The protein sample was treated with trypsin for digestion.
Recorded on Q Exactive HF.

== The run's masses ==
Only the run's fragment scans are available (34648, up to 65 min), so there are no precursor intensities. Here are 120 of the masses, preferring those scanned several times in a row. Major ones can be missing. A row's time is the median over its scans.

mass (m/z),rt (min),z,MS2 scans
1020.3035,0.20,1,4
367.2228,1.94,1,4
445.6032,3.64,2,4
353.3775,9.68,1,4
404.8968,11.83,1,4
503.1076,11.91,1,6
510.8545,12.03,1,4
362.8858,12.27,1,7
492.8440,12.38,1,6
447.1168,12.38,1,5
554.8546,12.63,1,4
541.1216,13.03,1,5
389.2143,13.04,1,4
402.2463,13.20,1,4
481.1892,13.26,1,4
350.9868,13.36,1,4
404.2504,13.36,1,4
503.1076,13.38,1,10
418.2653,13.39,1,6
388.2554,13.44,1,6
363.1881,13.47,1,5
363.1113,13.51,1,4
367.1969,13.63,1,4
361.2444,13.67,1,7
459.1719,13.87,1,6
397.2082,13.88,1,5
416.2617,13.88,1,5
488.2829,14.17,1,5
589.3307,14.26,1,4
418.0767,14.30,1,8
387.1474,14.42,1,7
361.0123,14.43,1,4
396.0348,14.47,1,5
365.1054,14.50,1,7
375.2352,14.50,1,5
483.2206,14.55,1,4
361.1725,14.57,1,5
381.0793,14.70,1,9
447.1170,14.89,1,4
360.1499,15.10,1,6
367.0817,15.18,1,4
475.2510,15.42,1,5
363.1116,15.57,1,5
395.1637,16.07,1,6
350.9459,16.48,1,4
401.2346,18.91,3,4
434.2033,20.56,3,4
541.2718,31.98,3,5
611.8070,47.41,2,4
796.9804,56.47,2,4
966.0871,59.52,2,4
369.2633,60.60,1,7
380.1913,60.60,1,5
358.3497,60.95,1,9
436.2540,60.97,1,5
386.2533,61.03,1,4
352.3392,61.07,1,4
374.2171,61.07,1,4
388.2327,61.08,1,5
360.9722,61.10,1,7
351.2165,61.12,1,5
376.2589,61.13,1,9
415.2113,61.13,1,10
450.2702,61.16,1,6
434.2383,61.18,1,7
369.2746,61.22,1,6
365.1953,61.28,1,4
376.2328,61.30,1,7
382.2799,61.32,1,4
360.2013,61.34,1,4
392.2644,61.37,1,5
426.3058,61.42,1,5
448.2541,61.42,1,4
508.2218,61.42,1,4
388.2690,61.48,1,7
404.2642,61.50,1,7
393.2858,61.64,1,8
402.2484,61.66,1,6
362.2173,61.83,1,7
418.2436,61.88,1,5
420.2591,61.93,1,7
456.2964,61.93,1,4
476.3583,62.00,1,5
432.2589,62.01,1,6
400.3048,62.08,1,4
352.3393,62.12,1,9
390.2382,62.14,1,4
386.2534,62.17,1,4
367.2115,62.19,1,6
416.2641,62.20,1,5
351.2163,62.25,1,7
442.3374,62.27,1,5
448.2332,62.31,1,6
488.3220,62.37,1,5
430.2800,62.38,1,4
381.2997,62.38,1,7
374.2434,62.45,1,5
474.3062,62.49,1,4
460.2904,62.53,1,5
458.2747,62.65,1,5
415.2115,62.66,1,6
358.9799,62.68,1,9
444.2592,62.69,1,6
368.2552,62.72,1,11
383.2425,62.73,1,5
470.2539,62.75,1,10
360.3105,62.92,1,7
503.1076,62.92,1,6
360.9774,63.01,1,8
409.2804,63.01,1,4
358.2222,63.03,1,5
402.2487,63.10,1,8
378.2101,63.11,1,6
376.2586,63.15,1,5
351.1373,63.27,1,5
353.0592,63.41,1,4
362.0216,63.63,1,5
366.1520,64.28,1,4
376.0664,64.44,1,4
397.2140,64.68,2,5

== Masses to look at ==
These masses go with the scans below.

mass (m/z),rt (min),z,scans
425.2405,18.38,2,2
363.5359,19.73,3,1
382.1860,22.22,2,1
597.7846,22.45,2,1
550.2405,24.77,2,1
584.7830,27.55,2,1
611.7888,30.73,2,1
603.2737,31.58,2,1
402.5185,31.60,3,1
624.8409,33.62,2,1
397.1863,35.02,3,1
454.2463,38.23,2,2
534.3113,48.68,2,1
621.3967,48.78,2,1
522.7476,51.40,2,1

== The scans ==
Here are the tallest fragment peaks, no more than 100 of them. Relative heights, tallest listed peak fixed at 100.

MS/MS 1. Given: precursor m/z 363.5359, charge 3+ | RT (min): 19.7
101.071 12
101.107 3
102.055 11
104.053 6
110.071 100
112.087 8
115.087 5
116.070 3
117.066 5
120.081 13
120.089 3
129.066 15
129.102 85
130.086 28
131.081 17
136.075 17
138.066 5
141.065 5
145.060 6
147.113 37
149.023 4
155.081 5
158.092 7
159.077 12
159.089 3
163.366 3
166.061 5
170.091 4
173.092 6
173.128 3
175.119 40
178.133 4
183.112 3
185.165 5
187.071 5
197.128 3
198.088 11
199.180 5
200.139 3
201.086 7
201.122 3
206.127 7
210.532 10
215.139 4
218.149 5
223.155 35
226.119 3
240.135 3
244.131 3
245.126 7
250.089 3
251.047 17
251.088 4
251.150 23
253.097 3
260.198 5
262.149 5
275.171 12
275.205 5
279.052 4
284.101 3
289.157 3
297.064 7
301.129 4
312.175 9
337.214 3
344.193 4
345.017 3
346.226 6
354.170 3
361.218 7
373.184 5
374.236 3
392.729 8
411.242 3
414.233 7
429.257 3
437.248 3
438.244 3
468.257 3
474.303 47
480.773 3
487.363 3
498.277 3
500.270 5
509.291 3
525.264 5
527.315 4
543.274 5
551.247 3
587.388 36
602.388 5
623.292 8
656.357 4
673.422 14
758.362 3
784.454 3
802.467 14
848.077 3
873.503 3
Sequences that fit:
1. AGSAEADKVIK (confidence 99%)
Assigned peaks: a2 (101.071) | immonium K (101.107) | immonium E (102.055) | b2 (129.066) | y1-H2O (129.102) | y1-NH3 (130.086) | y1 (147.113) | b3-H2O (198.088) | y2 (260.198) | y6++ (337.214) | y7-H2O++ (392.729) | y8++ (437.248) | y9++ (480.773) | y4 (487.363) | y10-H2O++ (500.270) | y10++ (509.291) | y5 (602.388) | y6 (673.422) | y7-H2O (784.454) | y7 (802.467) | y8 (873.503)

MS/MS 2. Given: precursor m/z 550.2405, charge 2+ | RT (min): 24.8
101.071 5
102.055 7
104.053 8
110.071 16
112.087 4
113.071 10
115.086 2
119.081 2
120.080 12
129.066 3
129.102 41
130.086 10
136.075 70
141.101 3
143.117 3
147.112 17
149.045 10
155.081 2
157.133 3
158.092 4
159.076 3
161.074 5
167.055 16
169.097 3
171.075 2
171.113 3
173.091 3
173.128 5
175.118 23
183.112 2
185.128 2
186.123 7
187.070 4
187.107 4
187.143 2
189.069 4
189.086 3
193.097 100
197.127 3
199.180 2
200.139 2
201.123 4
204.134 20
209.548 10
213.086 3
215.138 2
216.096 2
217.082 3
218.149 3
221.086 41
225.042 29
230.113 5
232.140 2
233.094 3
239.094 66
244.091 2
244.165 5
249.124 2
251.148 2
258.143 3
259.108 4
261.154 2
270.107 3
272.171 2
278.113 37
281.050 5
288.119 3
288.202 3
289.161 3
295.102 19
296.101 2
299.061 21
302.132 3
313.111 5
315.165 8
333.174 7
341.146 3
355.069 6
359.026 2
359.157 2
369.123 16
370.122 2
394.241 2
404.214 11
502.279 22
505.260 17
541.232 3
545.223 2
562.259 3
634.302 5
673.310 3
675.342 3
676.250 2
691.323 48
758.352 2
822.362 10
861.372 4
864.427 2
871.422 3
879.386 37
Sequences that fit:
1. GYGMGETAEGK (confidence 99%)
Assigned peaks: immonium E (102.055) | immonium M (104.053) | y1-H2O (129.102) | y1-NH3 (130.086) | immonium Y (136.075) | y1 (147.112) | int(TA-H2O) (155.081) | int(GE-CO) (159.076) | int(GM-CO) (161.074) | int(TA) (173.091) | y2-H2O (186.123) | int(GE) (187.070) | y2-NH3 (187.107) | int(GM) (189.069) | a2 (193.097) | y2 (204.134) | int(GET-H2O) (270.107) | b3 (278.113) | int(GET) (288.119) | int(ETA) (302.132) | y3-H2O (315.165) | y3 (333.174) | int(GETA) (359.157) | y4 (404.214) | y5 (505.260) | parent-H2O++ (541.232) | y6 (634.302) | y7-H2O (673.310) | y7 (691.323) | y8 (822.362) | y9-H2O (861.372) | y9 (879.386)

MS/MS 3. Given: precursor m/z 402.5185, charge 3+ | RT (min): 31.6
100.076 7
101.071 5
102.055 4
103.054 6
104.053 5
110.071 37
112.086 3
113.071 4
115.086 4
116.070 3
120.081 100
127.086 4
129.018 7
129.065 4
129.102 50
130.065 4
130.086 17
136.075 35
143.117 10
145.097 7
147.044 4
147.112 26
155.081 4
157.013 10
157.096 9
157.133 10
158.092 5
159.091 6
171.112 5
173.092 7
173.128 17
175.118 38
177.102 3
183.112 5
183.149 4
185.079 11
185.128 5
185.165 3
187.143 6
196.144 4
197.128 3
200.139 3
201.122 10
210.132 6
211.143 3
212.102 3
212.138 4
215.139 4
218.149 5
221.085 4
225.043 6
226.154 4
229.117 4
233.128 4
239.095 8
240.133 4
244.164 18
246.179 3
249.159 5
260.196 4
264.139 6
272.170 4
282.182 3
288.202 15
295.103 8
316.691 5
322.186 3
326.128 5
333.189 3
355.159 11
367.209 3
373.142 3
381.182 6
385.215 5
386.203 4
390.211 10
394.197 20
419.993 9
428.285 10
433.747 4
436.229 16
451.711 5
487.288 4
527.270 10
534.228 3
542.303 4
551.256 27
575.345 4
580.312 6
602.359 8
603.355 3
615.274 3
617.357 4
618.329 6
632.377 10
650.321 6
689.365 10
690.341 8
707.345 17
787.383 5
Sequences that fit:
1. M(ox)GVDPYHGWK (confidence 99%)
Assigned peaks: immonium M (104.053) | immonium H (110.071) | y1-H2O (129.102) | y1-NH3 (130.086) | immonium Y (136.075) | y1 (147.112) | immonium W (159.091) | b3-CH4SO (240.133) | y4++ (264.139) | y2 (333.189) | b4-CH4SO (355.159) | parent-CH4SO+++ (381.182) | y3 (390.211) | y6++ (394.197) | y7++ (451.711) | y4 (527.270) | b6-CH4SO (615.274) | y5 (690.341) | y6 (787.383)

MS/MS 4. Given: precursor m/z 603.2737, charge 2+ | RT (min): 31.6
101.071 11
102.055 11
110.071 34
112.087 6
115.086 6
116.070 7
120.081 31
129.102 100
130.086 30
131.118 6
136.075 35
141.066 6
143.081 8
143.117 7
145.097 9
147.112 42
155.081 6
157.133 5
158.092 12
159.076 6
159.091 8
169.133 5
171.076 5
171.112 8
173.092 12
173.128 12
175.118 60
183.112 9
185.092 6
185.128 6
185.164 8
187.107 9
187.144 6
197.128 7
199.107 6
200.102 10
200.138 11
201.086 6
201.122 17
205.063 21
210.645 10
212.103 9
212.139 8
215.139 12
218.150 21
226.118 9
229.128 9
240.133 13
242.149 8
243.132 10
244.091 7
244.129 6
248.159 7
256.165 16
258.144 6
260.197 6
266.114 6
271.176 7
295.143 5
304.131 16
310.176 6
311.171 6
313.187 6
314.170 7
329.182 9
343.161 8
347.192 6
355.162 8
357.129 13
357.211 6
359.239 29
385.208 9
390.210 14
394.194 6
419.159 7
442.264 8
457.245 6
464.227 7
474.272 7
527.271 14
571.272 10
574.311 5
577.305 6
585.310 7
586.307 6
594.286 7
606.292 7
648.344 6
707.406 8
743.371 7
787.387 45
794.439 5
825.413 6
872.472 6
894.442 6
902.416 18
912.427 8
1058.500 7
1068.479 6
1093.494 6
Same neutral mass as scan 3, in a different charge state and at about the same time. Recurring here: that scan's y1, y3, y4, y6 and y6++.
Sequences that fit:
1. M(ox)GVDPYHGWK (confidence 99%)
Assigned peaks: immonium H (110.071) | y1-H2O (129.102) | y1-NH3 (130.086) | immonium Y (136.075) | b2-CH4SO (141.066) | y1 (147.112) | immonium W (159.091) | b2 (205.063) | b3-CH4SO (240.133) | b3 (304.131) | b4-CH4SO (355.162) | y3 (390.210) | y6++ (394.194) | b4 (419.159) | y4 (527.271) | parent-CH4SO++ (571.272) | y6 (787.387) | y7 (902.416) | y9 (1058.500)

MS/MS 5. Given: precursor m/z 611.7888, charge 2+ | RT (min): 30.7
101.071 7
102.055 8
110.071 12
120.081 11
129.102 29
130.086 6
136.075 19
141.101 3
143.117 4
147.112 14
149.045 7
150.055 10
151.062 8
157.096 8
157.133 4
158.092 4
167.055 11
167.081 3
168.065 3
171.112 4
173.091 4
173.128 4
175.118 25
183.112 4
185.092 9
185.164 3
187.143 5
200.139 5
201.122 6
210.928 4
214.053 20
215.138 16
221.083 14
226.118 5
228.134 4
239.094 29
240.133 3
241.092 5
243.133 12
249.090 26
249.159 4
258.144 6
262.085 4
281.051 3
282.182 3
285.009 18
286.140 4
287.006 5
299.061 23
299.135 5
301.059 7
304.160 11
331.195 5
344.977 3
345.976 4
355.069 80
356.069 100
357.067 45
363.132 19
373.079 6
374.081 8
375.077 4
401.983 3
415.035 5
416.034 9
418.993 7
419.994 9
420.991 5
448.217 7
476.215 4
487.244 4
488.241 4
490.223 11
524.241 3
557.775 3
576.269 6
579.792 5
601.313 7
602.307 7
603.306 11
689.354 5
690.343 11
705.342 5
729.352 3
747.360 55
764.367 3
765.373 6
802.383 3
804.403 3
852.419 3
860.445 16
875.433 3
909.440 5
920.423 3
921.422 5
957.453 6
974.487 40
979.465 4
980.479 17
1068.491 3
Sequences that fit:
1. TM(ox)NLGSVGE(me)ER (confidence 50%)
2. anything else (confidence 50%)
Assigned peaks: immonium E (102.055) | y1-NH3 (158.092) | y1 (175.118) | b2-CH4SO (185.092) | int(LGS-H2O) (240.133) | b2 (249.090) | int(LGS) (258.144) | b3-CH4SO (299.135) | y2 (304.160) | b3 (363.132) | a4 (448.217) | b4 (476.215) | parent-CH4SO++ (579.792) | y5 (603.306) | y6 (690.343) | y7-H2O (729.352) | y7 (747.360) | y8 (860.445) | y9-NH3 (957.453) | y9 (974.487)

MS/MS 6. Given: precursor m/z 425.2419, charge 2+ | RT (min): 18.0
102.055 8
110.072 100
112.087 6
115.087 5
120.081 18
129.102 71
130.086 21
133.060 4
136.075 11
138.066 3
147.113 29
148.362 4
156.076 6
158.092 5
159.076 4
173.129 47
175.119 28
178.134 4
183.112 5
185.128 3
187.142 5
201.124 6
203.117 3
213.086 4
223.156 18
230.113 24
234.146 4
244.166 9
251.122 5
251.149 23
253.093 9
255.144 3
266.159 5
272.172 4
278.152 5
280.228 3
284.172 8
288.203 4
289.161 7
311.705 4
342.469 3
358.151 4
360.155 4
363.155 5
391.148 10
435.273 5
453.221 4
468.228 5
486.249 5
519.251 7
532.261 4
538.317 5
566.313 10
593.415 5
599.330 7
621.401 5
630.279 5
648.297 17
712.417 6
Sequences that fit:
1. HLIAMHK (confidence 99%)
Assigned peaks: immonium H (110.072) | y1-H2O (129.102) | y1-NH3 (130.086) | y1 (147.113) | a2 (223.156) | b2 (251.149) | y2-H2O (266.159) | y2 (284.172) | b4 (435.273) | y4 (486.249) | a5 (538.317) | b5 (566.313) | y5 (599.330) | y6 (712.417)

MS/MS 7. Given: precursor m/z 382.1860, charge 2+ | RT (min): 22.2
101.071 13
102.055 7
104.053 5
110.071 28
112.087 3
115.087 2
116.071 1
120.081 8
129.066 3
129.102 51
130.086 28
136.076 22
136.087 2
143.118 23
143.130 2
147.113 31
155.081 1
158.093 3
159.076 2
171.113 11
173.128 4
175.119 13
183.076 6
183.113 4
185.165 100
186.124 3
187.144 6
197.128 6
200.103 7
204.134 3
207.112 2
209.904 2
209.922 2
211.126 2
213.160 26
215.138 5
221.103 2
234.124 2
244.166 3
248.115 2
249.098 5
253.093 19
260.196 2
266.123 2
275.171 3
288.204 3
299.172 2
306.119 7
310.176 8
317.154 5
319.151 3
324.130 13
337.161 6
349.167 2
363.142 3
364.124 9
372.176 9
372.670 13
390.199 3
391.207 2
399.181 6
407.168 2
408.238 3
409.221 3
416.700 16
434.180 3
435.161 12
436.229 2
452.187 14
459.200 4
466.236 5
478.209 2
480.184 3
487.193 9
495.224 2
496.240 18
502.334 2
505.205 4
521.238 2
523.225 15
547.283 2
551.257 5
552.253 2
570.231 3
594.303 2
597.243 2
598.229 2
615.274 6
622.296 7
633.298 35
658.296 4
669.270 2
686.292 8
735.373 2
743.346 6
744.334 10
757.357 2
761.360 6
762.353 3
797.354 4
Sequences that fit:
1. EIMDAGK (confidence 90%)
Assigned peaks: a1 (102.055) | immonium M (104.053) | y1-H2O (129.102) | y1-NH3 (130.086) | y1 (147.113) | y2-H2O (186.124) | y2 (204.134) | a2 (215.138) | y3 (275.171) | y4 (390.199) | y5 (521.238)

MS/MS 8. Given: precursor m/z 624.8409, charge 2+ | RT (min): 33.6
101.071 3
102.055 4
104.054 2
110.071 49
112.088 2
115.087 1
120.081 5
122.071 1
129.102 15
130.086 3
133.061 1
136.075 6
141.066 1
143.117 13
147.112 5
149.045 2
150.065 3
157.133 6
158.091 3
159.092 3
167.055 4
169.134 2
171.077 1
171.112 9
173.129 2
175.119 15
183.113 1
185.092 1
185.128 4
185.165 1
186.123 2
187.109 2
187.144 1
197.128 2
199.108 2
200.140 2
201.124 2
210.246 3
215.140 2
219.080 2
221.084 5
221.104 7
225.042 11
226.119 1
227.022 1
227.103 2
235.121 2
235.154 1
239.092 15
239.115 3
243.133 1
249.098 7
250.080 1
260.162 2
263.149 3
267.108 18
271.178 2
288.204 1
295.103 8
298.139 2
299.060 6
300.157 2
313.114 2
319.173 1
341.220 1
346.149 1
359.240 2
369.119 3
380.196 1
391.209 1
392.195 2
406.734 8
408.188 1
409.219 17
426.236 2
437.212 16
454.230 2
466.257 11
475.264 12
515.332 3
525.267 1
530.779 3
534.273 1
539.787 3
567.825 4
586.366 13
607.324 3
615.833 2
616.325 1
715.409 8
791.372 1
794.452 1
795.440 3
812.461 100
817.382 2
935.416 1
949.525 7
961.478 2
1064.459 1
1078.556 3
Sequences that fit:
1. GIEHPEAGVALR (confidence 99%)
Assigned peaks: immonium E (102.055) | immonium H (110.071) | immonium R-NH3 (112.088) | a2 (143.117) | int(AL-CO) (157.133) | y1-NH3 (158.091) | b2 (171.112) | y1 (175.119) | int(AL) (185.128) | int(PE-CO) (199.108) | int(IE-CO) (215.140) | int(PE) (227.103) | int(EH-CO) (239.115) | int(IE) (243.133) | int(EH-H2O) (249.098) | int(EH) (267.108) | y2-NH3 (271.178) | y2 (288.204) | int(PEA) (298.139) | b3 (300.157) | int(GVAL) (341.220) | y3 (359.240) | int(IEH) (380.196) | y8++ (406.734) | a4 (409.219) | b4 (437.212) | int(PEAGV) (454.230) | y9-H2O++ (466.257) | y9++ (475.264) | y5 (515.332) | int(PEAGVA) (525.267) | y10-H2O++ (530.779) | b5 (534.273) | y10++ (539.787) | y6 (586.366) | parent-H2O++ (615.833) | parent-NH3++ (616.325) | y7 (715.409) | b8 (791.372) | y8-H2O (794.452) | y8-NH3 (795.440) | y8 (812.461) | y9 (949.525) | b10 (961.478) | y10 (1078.556)

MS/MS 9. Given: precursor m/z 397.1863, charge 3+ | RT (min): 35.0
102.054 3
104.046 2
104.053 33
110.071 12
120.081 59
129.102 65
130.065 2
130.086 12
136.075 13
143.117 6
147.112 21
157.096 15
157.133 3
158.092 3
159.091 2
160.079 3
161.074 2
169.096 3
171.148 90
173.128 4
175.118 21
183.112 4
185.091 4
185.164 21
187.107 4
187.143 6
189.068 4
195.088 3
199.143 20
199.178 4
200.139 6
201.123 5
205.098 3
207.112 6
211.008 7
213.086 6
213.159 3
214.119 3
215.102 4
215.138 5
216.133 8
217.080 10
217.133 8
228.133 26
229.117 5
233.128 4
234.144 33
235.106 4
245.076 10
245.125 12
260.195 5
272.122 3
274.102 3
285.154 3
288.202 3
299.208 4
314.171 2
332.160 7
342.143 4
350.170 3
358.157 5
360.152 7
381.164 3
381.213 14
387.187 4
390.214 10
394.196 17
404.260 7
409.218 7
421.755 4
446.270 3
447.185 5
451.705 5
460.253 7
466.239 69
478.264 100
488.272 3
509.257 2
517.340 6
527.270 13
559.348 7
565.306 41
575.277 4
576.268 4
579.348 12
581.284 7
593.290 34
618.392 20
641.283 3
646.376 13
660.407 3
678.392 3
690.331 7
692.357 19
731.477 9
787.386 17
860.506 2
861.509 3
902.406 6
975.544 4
Relative to scan 4, the neutral mass is about 16.00 Da lighter. Shared peaks include scan 4's y1, y3, y4, y6, y6++ and y7. Shifted by that mass: that scan's b2 to 189.068.
Sequences that fit:
1. MGVDPYHGWK (confidence 99%)
Assigned peaks: immonium M (104.053) | immonium H (110.071) | y1-H2O (129.102) | y1-NH3 (130.086) | immonium Y (136.075) | y1 (147.112) | immonium W (159.091) | a2 (161.074) | b2 (189.068) | y3 (390.214) | y6++ (394.196) | y7++ (451.705) | y4-H2O (509.257) | y4 (527.270) | y5 (690.331) | y6 (787.386) | y7 (902.406)
Likely also present: VVDPFSK (2+), giving b2 (199.143) | y2 (234.144) | b3 (314.171) | y3 (381.213) | y4 (478.264) | y5 (593.290) | y6 (692.357)

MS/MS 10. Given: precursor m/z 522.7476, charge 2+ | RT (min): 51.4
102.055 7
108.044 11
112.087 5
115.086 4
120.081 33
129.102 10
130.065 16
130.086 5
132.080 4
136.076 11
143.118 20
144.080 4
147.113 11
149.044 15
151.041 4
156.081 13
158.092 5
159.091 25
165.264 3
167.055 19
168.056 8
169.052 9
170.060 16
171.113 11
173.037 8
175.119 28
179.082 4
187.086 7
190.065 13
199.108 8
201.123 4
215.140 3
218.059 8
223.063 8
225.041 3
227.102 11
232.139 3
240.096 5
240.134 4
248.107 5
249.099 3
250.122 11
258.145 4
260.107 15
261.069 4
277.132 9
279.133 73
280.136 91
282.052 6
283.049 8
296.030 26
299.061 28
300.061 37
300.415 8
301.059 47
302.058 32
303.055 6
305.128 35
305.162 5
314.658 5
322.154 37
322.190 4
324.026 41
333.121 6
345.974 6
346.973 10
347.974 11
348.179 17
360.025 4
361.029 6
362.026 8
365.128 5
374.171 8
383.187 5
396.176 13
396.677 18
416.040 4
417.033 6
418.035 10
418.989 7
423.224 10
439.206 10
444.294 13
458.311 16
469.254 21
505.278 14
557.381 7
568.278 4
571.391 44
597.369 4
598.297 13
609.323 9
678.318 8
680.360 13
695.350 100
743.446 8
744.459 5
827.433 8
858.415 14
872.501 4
Sequences that fit:
1. WYPEFFR (confidence 90%)
Assigned peaks: immonium E (102.055) | immonium R-NH3 (112.087) | immonium F (120.081) | immonium Y (136.076) | y1-NH3 (158.092) | immonium W (159.091) | y1 (175.119) | y2-NH3 (305.162) | a2 (322.154) | y2 (322.190) | y5++ (348.179) | int(PEF) (374.171) | y3 (469.254) | y4 (598.297) | y5-NH3 (678.318) | y5 (695.350) | y6 (858.415)

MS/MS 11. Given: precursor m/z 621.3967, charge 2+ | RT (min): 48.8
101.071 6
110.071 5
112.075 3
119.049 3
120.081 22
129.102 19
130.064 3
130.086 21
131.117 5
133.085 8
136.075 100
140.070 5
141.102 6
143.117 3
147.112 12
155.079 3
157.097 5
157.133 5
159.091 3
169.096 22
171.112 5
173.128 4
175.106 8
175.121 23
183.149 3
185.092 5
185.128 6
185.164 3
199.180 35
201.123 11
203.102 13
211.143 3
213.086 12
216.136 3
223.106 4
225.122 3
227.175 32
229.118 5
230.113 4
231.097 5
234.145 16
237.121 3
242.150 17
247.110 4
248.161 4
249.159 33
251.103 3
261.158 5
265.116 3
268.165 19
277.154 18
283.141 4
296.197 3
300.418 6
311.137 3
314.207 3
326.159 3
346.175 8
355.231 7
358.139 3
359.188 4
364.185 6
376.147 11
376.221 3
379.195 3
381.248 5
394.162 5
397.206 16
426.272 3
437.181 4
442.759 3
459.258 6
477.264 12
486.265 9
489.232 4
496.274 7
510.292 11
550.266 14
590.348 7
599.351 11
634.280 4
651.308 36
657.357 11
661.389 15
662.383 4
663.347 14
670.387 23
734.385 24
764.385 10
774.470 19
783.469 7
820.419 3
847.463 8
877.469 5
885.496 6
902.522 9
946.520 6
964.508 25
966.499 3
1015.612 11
Sequences that fit:
1. ILLQLALTQTK (confidence 99%)
Assigned peaks: immonium Q (101.071) | y1-H2O (129.102) | y1-NH3 (130.086) | y1 (147.112) | a2 (199.180) | b2 (227.175) | y2 (248.161) | y3-NH3 (359.188) | y3 (376.221) | y8-H2O++ (442.759) | y4-H2O (459.258) | y4 (477.264) | y5 (590.348) | y6 (661.389) | y7 (774.470) | y8-NH3 (885.496) | y8 (902.522) | y9 (1015.612)
Likely also present: ETYLAILM(ox)DR (2+), giving b2 (231.097) | b3 (394.162) | y3 (437.181) | y4 (550.266) | y5 (663.347) | y6 (734.385) | y7 (847.463)

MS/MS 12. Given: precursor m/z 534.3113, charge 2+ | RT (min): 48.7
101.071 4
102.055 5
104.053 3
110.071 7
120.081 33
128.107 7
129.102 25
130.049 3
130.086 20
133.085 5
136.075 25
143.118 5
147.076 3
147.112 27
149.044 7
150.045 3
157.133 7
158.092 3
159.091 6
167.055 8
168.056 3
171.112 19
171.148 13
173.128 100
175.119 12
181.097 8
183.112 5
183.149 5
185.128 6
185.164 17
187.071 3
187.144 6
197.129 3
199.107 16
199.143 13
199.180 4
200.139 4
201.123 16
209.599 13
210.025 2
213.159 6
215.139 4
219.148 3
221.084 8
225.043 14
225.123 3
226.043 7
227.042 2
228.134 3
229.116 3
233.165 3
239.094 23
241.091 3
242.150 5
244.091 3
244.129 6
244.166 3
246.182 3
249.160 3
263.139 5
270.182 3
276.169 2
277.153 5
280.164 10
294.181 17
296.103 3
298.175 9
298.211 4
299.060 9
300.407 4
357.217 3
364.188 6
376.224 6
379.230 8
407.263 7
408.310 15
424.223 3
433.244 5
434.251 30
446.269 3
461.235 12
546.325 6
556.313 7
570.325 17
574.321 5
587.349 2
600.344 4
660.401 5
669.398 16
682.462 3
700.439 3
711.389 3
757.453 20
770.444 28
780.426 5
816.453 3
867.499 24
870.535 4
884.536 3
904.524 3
Sequences that fit:
1. SLPTVYLFK (confidence 99%)
Assigned peaks: immonium F (120.081) | y1-H2O (129.102) | y1-NH3 (130.086) | immonium Y (136.075) | y1 (147.112) | int(PT-CO) (171.112) | a2 (173.128) | int(PT-H2O) (181.097) | b2-H2O (183.112) | int(PT) (199.107) | b2 (201.123) | int(VY) (263.139) | a3 (270.182) | y2-H2O (276.169) | y2-NH3 (277.153) | b3-H2O (280.164) | y2 (294.181) | b3 (298.175) | int(TVY) (364.188) | int(VYL) (376.224) | y3 (407.263) | int(YLF) (424.223) | y7++ (434.251) | int(PTVY) (461.235) | y4 (570.325) | int(PTVYL) (574.321) | y5 (669.398) | y6 (770.444) | y7 (867.499)

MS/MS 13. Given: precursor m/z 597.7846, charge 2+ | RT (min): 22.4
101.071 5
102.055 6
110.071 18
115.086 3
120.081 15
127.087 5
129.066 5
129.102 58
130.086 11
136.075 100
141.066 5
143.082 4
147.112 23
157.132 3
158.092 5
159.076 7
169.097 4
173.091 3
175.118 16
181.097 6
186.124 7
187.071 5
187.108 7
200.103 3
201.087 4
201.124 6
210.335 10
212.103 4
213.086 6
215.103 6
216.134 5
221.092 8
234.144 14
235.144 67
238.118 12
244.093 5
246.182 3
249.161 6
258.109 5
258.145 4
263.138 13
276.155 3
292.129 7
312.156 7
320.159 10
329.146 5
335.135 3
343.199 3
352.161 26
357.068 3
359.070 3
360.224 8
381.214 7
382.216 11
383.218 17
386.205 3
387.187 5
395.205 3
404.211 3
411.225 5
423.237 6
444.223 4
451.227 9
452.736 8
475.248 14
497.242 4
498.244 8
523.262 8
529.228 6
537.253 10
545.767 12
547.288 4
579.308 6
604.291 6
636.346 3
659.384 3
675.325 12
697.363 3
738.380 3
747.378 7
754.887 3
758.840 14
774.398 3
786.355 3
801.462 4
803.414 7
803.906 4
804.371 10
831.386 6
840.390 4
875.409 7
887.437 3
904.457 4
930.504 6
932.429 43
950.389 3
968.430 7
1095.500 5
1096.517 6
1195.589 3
Sequences that fit: no reliable match

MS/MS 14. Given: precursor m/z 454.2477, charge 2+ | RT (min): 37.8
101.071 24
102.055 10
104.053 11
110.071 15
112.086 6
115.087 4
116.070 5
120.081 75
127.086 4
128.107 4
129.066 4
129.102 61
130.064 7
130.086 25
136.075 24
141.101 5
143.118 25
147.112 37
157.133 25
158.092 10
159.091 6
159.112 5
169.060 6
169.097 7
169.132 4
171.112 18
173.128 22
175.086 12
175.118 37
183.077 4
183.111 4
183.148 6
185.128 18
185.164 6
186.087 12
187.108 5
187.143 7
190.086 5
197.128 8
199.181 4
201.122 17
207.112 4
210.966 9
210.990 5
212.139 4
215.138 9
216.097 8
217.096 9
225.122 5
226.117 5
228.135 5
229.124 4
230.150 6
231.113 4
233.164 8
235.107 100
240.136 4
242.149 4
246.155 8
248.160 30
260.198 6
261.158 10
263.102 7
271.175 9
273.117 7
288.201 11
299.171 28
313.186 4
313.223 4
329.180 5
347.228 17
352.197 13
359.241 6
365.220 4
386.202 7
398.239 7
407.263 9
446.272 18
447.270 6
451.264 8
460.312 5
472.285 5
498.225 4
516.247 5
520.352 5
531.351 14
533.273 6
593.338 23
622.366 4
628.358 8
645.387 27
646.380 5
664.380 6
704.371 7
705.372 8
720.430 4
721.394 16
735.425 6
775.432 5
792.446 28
Sequences that fit:
1. DFNALVTK (confidence 98%)
Assigned peaks: immonium F (120.081) | y1-H2O (129.102) | y1-NH3 (130.086) | y1 (147.112) | y2-H2O (230.150) | a2 (235.107) | y2 (248.160) | b2 (263.102) | int(NAL) (299.171) | y3 (347.228) | int(NALV) (398.239) | y4 (460.312) | y5 (531.351) | y6 (645.387) | y7-NH3 (775.432)

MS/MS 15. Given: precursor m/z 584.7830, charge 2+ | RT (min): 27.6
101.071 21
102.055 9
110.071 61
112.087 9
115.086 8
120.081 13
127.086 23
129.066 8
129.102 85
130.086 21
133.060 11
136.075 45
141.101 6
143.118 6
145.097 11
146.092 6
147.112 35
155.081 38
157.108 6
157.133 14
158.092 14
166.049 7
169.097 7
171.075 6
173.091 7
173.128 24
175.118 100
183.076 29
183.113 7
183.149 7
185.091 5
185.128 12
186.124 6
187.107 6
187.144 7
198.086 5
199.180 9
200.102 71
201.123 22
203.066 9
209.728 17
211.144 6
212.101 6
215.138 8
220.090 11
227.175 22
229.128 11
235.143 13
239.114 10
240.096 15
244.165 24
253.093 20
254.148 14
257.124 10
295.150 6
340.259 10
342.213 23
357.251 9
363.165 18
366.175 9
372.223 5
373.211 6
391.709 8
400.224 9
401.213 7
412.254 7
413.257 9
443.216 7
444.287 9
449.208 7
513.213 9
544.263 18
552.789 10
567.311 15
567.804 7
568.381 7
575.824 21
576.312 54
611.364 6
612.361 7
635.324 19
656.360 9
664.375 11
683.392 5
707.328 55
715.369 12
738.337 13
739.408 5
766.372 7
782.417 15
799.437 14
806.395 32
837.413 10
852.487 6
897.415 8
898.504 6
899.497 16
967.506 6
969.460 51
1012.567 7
Sequences that fit:
1. AQYVYTMHR (confidence 99%)
Assigned peaks: immonium Q (101.071) | immonium H (110.071) | immonium R-NH3 (112.087) | immonium Y (136.075) | y1-H2O (157.108) | y1-NH3 (158.092) | y1 (175.118) | b2-NH3 (183.076) | b2 (200.102) | y2-NH3 (295.150) | b3 (363.165) | y3 (443.216) | y4 (544.263) | y5 (707.328) | y6 (806.395) | y7 (969.460)

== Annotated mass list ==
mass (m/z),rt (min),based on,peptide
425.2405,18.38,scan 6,HLIAMHK
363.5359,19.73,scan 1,AGSAEADKVIK
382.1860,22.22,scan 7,EIMDAGK
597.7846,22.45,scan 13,unknown
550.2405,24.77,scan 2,GYGMGETAEGK
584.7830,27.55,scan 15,AQYVYTMHR
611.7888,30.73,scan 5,TM(ox)NLGSVGE(me)ER (uncertain)
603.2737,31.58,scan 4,M(ox)GVDPYHGWK
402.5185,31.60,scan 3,M(ox)GVDPYHGWK
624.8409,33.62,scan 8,GIEHPEAGVALR
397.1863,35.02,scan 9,MGVDPYHGWK
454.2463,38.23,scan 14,DFNALVTK
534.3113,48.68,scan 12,SLPTVYLFK
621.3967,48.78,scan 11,ILLQLALTQTK
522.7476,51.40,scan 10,WYPEFFR